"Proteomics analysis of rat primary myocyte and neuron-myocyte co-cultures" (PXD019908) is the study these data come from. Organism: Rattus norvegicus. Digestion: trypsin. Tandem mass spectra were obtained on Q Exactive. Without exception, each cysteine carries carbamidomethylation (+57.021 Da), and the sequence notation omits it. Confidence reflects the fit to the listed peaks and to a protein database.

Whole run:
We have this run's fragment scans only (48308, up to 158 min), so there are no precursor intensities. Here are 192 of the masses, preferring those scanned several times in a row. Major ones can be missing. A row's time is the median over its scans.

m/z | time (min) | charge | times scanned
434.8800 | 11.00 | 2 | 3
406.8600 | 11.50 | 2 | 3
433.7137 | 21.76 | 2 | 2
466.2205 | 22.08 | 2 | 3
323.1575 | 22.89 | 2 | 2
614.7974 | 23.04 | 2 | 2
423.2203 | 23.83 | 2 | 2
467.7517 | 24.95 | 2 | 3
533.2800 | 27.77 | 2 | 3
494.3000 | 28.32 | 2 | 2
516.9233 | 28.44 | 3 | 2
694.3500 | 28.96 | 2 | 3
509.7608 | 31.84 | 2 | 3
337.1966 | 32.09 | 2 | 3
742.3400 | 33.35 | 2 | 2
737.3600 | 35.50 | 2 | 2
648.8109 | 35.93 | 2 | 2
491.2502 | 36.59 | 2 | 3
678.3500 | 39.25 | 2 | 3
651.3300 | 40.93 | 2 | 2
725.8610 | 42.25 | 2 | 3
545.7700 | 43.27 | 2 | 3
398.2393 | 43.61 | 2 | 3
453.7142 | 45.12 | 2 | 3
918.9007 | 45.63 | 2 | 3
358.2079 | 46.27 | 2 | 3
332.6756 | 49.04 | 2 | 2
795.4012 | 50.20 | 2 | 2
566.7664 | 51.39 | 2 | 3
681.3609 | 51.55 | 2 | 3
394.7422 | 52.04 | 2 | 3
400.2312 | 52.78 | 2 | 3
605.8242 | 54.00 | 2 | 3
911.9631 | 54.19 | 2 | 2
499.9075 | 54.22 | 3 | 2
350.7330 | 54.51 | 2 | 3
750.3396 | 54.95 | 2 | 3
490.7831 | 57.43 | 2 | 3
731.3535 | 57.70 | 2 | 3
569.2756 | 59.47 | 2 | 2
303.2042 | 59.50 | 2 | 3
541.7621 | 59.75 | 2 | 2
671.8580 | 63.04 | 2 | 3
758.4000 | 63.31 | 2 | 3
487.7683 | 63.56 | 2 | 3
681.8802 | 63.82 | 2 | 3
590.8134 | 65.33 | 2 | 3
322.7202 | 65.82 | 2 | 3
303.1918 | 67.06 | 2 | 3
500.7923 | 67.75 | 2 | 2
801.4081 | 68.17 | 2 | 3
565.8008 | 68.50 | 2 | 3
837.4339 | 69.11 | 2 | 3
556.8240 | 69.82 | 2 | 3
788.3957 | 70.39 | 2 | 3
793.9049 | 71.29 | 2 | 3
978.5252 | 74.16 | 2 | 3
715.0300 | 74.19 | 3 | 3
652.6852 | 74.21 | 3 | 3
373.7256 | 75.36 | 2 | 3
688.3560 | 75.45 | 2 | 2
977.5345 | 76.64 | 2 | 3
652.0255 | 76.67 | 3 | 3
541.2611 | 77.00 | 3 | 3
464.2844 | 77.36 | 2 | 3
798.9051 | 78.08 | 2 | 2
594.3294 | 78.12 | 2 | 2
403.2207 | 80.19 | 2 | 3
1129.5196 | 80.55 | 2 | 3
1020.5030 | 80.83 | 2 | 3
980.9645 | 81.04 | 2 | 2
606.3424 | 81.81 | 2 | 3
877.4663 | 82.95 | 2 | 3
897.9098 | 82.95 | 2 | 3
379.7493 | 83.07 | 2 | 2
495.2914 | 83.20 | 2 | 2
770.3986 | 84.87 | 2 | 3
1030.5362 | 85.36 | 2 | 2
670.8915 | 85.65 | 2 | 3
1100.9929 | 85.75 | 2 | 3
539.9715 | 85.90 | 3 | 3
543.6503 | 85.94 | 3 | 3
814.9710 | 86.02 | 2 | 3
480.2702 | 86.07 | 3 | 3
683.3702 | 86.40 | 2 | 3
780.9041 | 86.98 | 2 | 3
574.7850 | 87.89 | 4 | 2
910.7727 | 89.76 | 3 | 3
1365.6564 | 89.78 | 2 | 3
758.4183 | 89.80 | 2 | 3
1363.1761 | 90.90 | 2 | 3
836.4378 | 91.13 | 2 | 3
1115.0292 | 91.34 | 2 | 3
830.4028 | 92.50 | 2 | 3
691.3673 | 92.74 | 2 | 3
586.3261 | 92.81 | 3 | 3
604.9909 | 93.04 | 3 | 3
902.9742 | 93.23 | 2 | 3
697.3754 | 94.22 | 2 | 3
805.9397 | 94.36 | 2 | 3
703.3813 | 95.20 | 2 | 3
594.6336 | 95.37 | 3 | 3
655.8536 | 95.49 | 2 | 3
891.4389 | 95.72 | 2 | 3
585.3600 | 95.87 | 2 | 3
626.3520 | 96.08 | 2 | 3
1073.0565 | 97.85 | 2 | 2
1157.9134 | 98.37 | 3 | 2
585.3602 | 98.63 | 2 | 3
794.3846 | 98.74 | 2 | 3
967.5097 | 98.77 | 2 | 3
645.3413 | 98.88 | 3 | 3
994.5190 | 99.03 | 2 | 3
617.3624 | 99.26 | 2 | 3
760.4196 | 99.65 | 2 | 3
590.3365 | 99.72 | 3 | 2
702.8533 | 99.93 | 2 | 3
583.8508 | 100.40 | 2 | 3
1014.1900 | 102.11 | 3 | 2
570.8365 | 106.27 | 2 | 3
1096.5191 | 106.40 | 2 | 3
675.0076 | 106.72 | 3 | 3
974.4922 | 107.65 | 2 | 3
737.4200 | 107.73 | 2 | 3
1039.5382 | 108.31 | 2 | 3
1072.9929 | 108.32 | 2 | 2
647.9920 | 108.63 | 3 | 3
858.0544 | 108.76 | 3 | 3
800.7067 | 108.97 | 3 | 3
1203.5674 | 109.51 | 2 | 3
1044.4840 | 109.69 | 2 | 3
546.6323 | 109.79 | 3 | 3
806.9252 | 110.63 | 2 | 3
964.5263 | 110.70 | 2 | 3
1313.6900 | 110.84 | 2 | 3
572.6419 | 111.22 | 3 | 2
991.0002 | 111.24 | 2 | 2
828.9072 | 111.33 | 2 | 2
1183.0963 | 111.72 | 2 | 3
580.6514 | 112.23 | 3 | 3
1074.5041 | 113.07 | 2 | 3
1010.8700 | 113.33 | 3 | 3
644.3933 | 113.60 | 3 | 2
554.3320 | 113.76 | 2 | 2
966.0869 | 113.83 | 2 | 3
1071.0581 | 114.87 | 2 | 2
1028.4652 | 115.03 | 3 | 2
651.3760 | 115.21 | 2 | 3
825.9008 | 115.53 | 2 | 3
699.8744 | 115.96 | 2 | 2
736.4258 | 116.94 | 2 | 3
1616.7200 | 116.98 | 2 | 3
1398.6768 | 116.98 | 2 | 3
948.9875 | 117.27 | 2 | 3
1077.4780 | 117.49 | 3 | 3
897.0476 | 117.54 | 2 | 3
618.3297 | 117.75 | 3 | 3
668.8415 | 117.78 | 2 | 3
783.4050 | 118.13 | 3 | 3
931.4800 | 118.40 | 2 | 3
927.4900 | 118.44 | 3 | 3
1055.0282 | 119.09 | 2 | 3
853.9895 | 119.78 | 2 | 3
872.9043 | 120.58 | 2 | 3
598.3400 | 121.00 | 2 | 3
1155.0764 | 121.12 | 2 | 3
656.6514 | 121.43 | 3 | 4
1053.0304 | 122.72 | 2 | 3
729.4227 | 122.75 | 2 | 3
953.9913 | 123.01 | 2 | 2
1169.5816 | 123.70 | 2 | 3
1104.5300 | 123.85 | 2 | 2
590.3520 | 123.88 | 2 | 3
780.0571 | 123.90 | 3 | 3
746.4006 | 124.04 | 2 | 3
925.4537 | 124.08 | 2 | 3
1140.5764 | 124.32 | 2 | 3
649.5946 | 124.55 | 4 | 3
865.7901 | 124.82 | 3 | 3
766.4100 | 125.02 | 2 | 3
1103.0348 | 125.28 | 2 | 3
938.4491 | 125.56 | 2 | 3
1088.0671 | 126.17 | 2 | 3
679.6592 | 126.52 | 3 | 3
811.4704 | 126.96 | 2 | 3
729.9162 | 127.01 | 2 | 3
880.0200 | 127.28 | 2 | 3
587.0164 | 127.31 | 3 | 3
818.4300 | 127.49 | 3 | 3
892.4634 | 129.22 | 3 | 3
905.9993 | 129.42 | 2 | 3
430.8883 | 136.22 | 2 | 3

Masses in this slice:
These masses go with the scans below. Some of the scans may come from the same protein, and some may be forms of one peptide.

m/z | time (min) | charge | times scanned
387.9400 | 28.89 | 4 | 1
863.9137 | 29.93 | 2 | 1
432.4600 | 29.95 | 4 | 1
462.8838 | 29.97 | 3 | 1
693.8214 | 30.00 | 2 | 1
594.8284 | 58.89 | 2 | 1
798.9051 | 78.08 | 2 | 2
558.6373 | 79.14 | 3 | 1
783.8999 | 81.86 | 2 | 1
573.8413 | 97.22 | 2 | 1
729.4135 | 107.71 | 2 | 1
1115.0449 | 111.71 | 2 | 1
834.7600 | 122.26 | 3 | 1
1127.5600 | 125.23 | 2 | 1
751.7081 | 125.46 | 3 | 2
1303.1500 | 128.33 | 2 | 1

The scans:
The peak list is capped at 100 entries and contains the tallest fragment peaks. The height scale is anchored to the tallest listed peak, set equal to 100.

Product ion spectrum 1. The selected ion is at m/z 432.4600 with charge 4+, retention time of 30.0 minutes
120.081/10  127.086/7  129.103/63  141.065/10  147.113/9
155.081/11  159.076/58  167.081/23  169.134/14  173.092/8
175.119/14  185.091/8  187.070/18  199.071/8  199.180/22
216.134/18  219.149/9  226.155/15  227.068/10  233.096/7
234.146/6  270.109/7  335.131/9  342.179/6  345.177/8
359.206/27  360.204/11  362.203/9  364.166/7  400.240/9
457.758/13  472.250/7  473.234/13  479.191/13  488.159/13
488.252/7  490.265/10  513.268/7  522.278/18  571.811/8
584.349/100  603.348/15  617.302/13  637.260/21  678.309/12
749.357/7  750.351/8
Candidates, best first:
* DAEDGPVEDSKPKPSR: almost certain, 99%
Source protein: Troponin T, cardiac muscle (Tnnt2, P50753)
Labelled peaks: {"127.086": "int GP-CO", "155.081": "int GP", "159.076": "a2", "167.081": "int PS-H2O", "175.119": "y1", "185.091": "int PS", "187.070": "b2", "216.134": "int SK", "226.155": "int KP", "270.109": "int DGP", "342.179": "y3-NH3", "359.206": "y3", "400.240": "y7^2", "457.758": "y8^2", "488.159": "b5", "513.268": "y9-H2O^2", "522.278": "y9^2", "571.811": "y10^2", "584.349": "y5"}

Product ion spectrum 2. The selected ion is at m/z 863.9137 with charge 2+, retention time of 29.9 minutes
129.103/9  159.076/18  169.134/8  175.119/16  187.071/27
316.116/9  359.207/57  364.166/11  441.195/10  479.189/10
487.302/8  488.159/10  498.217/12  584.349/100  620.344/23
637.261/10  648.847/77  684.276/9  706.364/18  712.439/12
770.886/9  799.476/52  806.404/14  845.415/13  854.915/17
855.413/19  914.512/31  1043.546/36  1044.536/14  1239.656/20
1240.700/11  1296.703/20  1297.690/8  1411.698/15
The same neutral mass as scan 1, in a different charge state and at about the same time. Recurring here: scan 1's b2, b5, y1, y3 and y5.
Candidates, best first:
* DAEDGPVEDSKPKPSR: almost certain, 99%
Source protein: Troponin T, cardiac muscle (Tnnt2, P50753)
Labelled peaks: {"159.076": "a2", "175.119": "y1", "187.071": "b2", "316.116": "b3", "359.207": "y3", "441.195": "int PVED", "487.302": "y4", "488.159": "b5", "584.349": "y5", "620.344": "y11^2", "648.847": "y12^2", "684.276": "b7", "706.364": "y13^2", "712.439": "y6", "770.886": "y14^2", "799.476": "y7", "806.404": "y15^2", "854.915": "precursor-H2O^2", "855.413": "precursor-NH3^2", "914.512": "y8", "1043.546": "y9", "1239.656": "y11", "1296.703": "y12", "1411.698": "y13"}

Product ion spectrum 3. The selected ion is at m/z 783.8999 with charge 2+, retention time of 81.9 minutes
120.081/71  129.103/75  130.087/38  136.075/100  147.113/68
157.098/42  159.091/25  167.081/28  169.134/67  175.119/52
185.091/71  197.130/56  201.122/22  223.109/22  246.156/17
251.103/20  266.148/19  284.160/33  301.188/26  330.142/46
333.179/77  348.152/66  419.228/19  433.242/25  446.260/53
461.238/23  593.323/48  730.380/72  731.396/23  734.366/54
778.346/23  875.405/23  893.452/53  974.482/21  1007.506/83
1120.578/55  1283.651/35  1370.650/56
Candidates, best first:
* VPSYLNYHFLGEK: almost certain, 99%
Source protein: Frizzled-1 (Fzd1, Q08463)
Labelled peaks: {"120.081": "imm. F", "129.103": "y1-H2O", "130.087": "y1-NH3", "136.075": "imm. Y", "147.113": "y1", "157.098": "int PS-CO", "167.081": "int PS-H2O", "169.134": "a2", "185.091": "int PS", "197.130": "b2", "223.109": "int SY-CO", "251.103": "int SY", "266.148": "b3-H2O", "284.160": "b3", "330.142": "int PSY-H2O", "333.179": "y3", "348.152": "int PSY", "446.260": "y4", "461.238": "int PSYL", "593.323": "y5", "730.380": "y6", "734.366": "y12^2", "893.452": "y7", "974.482": "b8", "1007.506": "y8", "1120.578": "y9", "1283.651": "y10", "1370.650": "y11"}

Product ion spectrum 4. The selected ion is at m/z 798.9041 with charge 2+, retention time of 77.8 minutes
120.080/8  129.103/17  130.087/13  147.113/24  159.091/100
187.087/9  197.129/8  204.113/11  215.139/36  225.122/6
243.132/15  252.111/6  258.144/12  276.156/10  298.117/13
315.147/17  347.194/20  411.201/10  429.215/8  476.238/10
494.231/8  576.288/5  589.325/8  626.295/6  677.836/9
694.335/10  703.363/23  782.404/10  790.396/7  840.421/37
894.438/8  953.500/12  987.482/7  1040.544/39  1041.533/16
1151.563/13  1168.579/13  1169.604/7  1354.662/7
Candidates, best first:
* ELWQSIHNLEAEK: almost certain, 99%
Source protein: Troponin T, cardiac muscle (Tnnt2, P50753)
Labelled peaks: {"129.103": "y1-H2O", "130.087": "y1-NH3", "147.113": "y1", "159.091": "imm. W", "215.139": "a2", "225.122": "b2-H2O", "243.132": "b2", "252.111": "int HN", "258.144": "y2-H2O", "276.156": "y2", "315.147": "int WQ", "347.194": "y3", "411.201": "b3-H2O", "429.215": "b3", "476.238": "y4", "576.288": "y10-NH3^2", "589.325": "y5", "626.295": "b5-H2O", "677.836": "y11^2", "703.363": "y6", "790.396": "precursor-NH3^2", "840.421": "y7", "894.438": "b7", "953.500": "y8", "1040.544": "y9", "1151.563": "y10-NH3", "1168.579": "y10", "1354.662": "y11"}

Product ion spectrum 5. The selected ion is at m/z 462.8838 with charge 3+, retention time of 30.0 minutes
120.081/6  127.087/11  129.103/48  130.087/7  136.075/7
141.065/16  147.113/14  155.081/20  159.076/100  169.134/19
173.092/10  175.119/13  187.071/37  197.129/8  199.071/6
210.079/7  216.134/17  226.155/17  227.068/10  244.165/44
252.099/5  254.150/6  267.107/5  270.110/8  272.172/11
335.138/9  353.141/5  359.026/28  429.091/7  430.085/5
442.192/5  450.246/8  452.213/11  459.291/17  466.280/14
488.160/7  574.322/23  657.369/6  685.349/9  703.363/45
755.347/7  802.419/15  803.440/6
Compared with scan 1, this peptide measures about 340.18 Da lighter. Recurring here: that scan's b2 and b5. Moved by the same mass: that scan's y5 to 244.165 (y2 here).
Candidates, best first:
* DAEDGPVEDSKPK: almost certain, 99%
Source protein: Troponin T, cardiac muscle (Tnnt2, P50753)
Labelled peaks: {"127.087": "int GP-CO", "129.103": "y1-H2O", "130.087": "y1-NH3", "147.113": "y1", "155.081": "int GP", "159.076": "a2", "169.134": "int PV-CO", "187.071": "b2", "197.129": "int PV", "216.134": "int SK", "226.155": "y2-H2O", "244.165": "y2", "254.150": "int GPV", "450.246": "y8^2", "459.291": "y4", "488.160": "b5", "574.322": "y5", "685.349": "y6-H2O", "703.363": "y6", "802.419": "y7"}

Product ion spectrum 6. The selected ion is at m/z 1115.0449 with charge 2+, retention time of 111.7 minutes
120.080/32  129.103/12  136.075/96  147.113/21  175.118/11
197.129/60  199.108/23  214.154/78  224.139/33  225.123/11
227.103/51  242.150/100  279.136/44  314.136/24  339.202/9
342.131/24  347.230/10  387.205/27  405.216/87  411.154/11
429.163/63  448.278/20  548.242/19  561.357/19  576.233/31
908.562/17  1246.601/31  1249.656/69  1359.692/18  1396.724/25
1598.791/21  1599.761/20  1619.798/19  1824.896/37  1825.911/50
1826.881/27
Candidates, best first:
* QLYPESDFPEDFSILTTVK: almost certain, 99%
Source protein: Collagen alpha-1(V) chain (Col5a1, Q9JI03)
Labelled peaks: {"120.080": "imm. F", "129.103": "y1-H2O", "136.075": "imm. Y", "147.113": "y1", "199.108": "int PE-CO", "214.154": "a2", "224.139": "b2-H2O", "225.123": "b2-NH3", "227.103": "int PE", "242.150": "b2", "314.136": "int PES", "342.131": "int PED", "347.230": "y3", "387.205": "b3-H2O", "405.216": "b3", "429.163": "int PESD", "448.278": "y4", "561.357": "y5", "576.233": "int PESDF", "908.562": "y8", "1249.656": "y11", "1396.724": "y12", "1598.791": "y14", "1824.896": "y16", "1825.911": "y16 iso1"}

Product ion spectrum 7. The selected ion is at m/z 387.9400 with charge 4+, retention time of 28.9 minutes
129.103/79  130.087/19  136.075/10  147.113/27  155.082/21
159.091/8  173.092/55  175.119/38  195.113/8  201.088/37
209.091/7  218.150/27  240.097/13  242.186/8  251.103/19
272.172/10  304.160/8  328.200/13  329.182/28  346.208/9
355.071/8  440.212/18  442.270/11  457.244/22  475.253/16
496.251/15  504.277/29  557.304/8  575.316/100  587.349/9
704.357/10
Candidates, best first: unassigned

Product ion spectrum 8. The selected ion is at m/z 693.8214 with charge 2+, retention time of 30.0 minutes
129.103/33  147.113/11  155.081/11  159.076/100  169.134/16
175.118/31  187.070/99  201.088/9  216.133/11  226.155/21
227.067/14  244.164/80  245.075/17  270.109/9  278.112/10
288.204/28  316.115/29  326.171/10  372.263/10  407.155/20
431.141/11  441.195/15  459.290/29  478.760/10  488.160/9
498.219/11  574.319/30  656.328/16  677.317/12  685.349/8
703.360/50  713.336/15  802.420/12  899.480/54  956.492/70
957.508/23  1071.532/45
The same neutral mass as scan 5, in a different charge state and at about the same time. Recurring here: that scan's b2, b5, y1, y2, y4, y5, y6 and y7.
Candidates, best first:
* DAEDGPVEDSKPK: almost certain, 99%
Source protein: Troponin T, cardiac muscle (Tnnt2, P50753)
Labelled peaks: {"129.103": "y1-H2O", "147.113": "y1", "155.081": "int GP", "159.076": "a2", "187.070": "b2", "201.088": "int AE", "216.133": "int SK", "226.155": "y2-H2O", "227.067": "int ED-H2O", "244.164": "y2", "245.075": "int ED", "270.109": "int DGP", "316.115": "b3", "326.171": "int PVE", "372.263": "y3", "431.141": "b4", "441.195": "int PVED", "459.290": "y4", "478.760": "y9^2", "488.160": "b5", "574.319": "y5", "685.349": "y6-H2O", "703.360": "y6", "802.420": "y7", "899.480": "y8", "956.492": "y9", "1071.532": "y10"}

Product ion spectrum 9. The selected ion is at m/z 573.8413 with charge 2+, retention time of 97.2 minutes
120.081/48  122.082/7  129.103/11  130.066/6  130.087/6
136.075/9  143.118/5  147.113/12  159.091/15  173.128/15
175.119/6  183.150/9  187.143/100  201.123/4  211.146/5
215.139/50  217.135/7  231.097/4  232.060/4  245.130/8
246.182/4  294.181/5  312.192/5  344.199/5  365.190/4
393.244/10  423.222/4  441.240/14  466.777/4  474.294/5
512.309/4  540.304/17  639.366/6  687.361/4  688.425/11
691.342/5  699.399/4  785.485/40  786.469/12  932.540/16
Candidates, best first:
* TLFPLTEVVK: almost certain, 99%
Source protein: X-ray repair cross complementing 5 (Xrcc5, A0ABK0LB79)
Labelled peaks: {"120.081": "imm. F", "129.103": "y1-H2O", "130.087": "y1-NH3", "147.113": "y1", "183.150": "int PL-CO", "187.143": "a2", "211.146": "int PL", "215.139": "b2", "217.135": "int FP-CO", "231.097": "int TE", "245.130": "int FP", "246.182": "y2", "294.181": "int PLT-H2O", "312.192": "int PLT", "344.199": "b3-H2O", "393.244": "y7^2", "466.777": "y8^2", "474.294": "y4", "540.304": "int PLTEV", "688.425": "y6", "785.485": "y7", "932.540": "y8"}

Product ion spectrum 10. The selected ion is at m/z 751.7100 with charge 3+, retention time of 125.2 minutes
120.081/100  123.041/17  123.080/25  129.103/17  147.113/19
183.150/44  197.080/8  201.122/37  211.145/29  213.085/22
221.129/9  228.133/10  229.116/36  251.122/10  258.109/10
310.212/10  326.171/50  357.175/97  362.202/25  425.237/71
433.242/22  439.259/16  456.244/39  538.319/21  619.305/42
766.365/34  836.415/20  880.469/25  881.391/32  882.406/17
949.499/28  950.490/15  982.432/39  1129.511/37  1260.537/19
Candidates, best first:
* VEQVPIVDIMFTDFGEASQK: almost certain, 99%
Source protein: Collagen alpha-1(V) chain (Col5a1, Q9JI03)
Labelled peaks: {"120.081": "imm. F", "129.103": "y1-H2O", "147.113": "y1", "183.150": "int PI-CO", "201.122": "a2", "211.145": "int PI", "228.133": "int QV", "229.116": "b2", "258.109": "int EQ", "310.212": "int VPI", "357.175": "b3", "362.202": "y3", "425.237": "int PIVD", "433.242": "y4", "456.244": "b4", "538.319": "int PIVDI", "619.305": "y6", "766.365": "y7", "880.469": "b8", "881.391": "y8", "982.432": "y9", "1129.511": "y10", "1260.537": "y11"}

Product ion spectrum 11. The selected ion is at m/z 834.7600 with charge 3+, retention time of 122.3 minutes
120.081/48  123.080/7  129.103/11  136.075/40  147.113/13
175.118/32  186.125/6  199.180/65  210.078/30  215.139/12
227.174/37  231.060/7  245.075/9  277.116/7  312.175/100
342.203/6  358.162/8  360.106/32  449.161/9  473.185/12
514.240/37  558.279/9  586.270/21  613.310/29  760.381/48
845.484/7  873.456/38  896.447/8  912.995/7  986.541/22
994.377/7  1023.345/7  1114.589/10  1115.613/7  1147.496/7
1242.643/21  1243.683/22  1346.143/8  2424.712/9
Candidates, best first:
* ILDDEIFEGDIQQLLFVSDHR: highly likely, 90%
Source protein: Collagen alpha-1(V) chain (Col5a1, Q9JI03)
Labelled peaks: {"120.081": "imm. F", "175.118": "y1", "199.180": "a2", "227.174": "b2", "231.060": "int DD", "245.075": "int DE", "277.116": "int FE", "312.175": "y2", "342.203": "b3", "358.162": "int DEI", "360.106": "int DDE", "473.185": "int LDDE", "514.240": "y4", "558.279": "a5", "586.270": "b5", "613.310": "y5", "760.381": "y6", "873.456": "y7", "986.541": "y8", "1114.589": "y9", "1147.496": "b10", "1242.643": "y10"}

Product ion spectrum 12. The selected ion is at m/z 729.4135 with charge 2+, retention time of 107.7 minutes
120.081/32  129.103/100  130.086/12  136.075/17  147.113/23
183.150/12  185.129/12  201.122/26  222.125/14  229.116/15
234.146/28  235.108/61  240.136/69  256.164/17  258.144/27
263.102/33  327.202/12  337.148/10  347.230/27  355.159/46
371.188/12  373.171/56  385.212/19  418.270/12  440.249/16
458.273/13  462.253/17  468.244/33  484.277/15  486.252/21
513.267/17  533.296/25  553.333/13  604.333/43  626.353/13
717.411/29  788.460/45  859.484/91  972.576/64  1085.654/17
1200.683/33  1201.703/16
Candidates, best first:
* EKDILAAIAADLSK: almost certain, 99%
Source protein: Aldehyde dehydrogenase family 3 member A2 (Aldh3a2, P30839)
Labelled peaks: {"129.103": "y1-H2O", "130.086": "y1-NH3", "147.113": "y1", "185.129": "int LA", "201.122": "int LS", "229.116": "int DI", "234.146": "y2", "240.136": "b2-H2O", "256.164": "int LAA", "258.144": "b2", "327.202": "int AAIA", "347.230": "y3", "355.159": "b3-H2O", "373.171": "b3", "462.253": "y4", "468.244": "b4-H2O", "486.252": "b4", "533.296": "y5", "604.333": "y6", "717.411": "y7", "788.460": "y8", "859.484": "y9", "972.576": "y10", "1085.654": "y11", "1200.683": "y12"}

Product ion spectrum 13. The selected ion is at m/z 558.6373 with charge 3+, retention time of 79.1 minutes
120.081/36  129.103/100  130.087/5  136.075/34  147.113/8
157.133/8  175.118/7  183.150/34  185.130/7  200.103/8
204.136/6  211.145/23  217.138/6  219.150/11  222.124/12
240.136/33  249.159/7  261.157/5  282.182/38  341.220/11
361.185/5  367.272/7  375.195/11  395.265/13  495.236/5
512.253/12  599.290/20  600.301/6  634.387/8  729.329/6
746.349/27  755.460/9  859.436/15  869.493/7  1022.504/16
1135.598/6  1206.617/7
Candidates, best first:
* EKPLALYIFSHNNK: almost certain, 99%
Source protein: Aldehyde dehydrogenase family 3 member A2 (Aldh3a2, P30839)
Labelled peaks: {"120.081": "imm. F", "129.103": "y1-H2O", "130.087": "y1-NH3", "136.075": "imm. Y", "147.113": "y1", "157.133": "int LA-CO", "183.150": "int PL-CO", "185.130": "int LA", "211.145": "int PL", "240.136": "b2-H2O", "261.157": "y2", "282.182": "int PLA", "375.195": "y3", "395.265": "int PLAL", "495.236": "y4-NH3", "512.253": "y4", "599.290": "y5", "634.387": "b6-H2O", "729.329": "y6-NH3", "746.349": "y6", "859.436": "y7", "1022.504": "y8", "1135.598": "y9", "1206.617": "y10"}

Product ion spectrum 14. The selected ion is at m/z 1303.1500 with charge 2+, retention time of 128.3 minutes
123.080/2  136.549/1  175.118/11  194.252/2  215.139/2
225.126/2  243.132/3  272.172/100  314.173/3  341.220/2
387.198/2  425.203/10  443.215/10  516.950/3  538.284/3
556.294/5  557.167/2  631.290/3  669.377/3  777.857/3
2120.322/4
Candidates, best first:
* ELEALIQNLDNVVEDYM(ox)LVDPR with an M+1 precursor: highly likely, 85%
Source protein: Vigilin (Hdlbp, Q9Z1A6)
Labelled peaks: {"175.118": "y1", "215.139": "a2", "225.126": "b2-H2O", "243.132": "b2", "272.172": "y2", "387.198": "y3", "425.203": "b4-H2O", "443.215": "b4", "538.284": "b5-H2O", "556.294": "b5", "669.377": "b6"}

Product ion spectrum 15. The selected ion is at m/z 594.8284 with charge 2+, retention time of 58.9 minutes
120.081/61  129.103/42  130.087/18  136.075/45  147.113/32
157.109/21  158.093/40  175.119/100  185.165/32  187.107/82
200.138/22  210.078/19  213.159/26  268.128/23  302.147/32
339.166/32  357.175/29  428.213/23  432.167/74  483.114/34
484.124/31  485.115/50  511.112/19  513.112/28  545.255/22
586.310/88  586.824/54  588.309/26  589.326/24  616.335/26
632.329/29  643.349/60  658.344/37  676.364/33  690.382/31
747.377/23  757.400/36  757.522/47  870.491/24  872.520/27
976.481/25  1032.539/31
Candidates, best first:
* RCDIIVISGR: almost certain, 99%
Source protein: Vigilin (Hdlbp, Q9Z1A6)
Labelled peaks: {"157.109": "y1-H2O", "158.093": "y1-NH3", "175.119": "y1", "302.147": "y3-NH3", "432.167": "b3", "545.255": "b4", "586.310": "precursor-NH3^2", "658.344": "b5", "757.400": "b6", "870.491": "b7", "872.520": "y8", "1032.539": "y9"}

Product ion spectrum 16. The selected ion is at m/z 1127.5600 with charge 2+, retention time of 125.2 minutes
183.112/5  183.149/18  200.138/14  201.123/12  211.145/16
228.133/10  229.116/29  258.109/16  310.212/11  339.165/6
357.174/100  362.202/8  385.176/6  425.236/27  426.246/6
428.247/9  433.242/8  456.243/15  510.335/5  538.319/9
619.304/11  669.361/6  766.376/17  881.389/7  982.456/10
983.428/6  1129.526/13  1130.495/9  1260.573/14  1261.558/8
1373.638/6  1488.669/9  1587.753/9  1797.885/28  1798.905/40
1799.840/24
Candidates, best first:
* VEQVPIVDIMFTDFGEASQK with an M+1 precursor: almost certain, 99%
Source protein: Collagen alpha-1(V) chain (Col5a1, Q9JI03)
Labelled peaks: {"183.149": "int PI-CO", "200.138": "int QV-CO", "201.123": "a2", "211.145": "int PI", "228.133": "int QV", "229.116": "b2", "258.109": "int EQ", "310.212": "int VPI", "339.165": "b3-H2O", "357.174": "b3", "362.202": "y3", "433.242": "y4", "456.243": "b4", "619.304": "y6", "669.361": "int PIVDIM", "766.376": "y7", "881.389": "y8", "982.456": "y9", "1129.526": "y10", "1260.573": "y11", "1373.638": "y12", "1488.669": "y13", "1587.753": "y14", "1797.885": "y16"}

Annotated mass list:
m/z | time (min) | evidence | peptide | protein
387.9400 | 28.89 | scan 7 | unknown | -
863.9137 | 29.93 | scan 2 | DAEDGPVEDSKPKPSR | Tnnt2
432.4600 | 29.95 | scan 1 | DAEDGPVEDSKPKPSR | Tnnt2
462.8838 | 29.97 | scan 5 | DAEDGPVEDSKPK | Tnnt2
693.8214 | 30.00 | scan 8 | DAEDGPVEDSKPK | Tnnt2
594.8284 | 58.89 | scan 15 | RCDIIVISGR | Hdlbp
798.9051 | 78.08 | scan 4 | ELWQSIHNLEAEK | Tnnt2
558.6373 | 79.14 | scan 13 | EKPLALYIFSHNNK | Aldh3a2
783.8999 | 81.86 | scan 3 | VPSYLNYHFLGEK | Fzd1
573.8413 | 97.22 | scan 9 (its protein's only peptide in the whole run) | TLFPLTEVVK | Xrcc5 (rests on one peptide)
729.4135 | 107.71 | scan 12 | EKDILAAIAADLSK | Aldh3a2
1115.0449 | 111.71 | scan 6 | QLYPESDFPEDFSILTTVK | Col5a1
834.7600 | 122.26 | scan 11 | ILDDEIFEGDIQQLLFVSDHR | Col5a1
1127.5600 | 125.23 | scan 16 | VEQVPIVDIMFTDFGEASQK with an M+1 precursor | Col5a1
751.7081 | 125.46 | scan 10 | VEQVPIVDIMFTDFGEASQK | Col5a1
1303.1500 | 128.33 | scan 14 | ELEALIQNLDNVVEDYM(ox)LVDPR with an M+1 precursor | Hdlbp

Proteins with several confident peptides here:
- Scans 1, 2, 4, 5 and 8: 3 peptides of Troponin T, cardiac muscle (Tnnt2, P50753). These scans cover residues 65-80 and 246-258 of its 299 residues.
- Scans 6, 10, 11 and 16: 3 peptides of Collagen alpha-1(V) chain (Col5a1, Q9JI03). These scans cover residues 89-107, 211-231 and 1809-1828 of its 1840 residues.
- Scans 12 and 13: 2 peptides of Aldehyde dehydrogenase family 3 member A2 (Aldh3a2, P30839). These scans cover residues 38-51 and 356-369 of its 484 residues.
- Scans 14 and 15: 2 peptides of Vigilin (Hdlbp, Q9Z1A6). These scans cover residues 789-810 and 947-956 of its 1268 residues.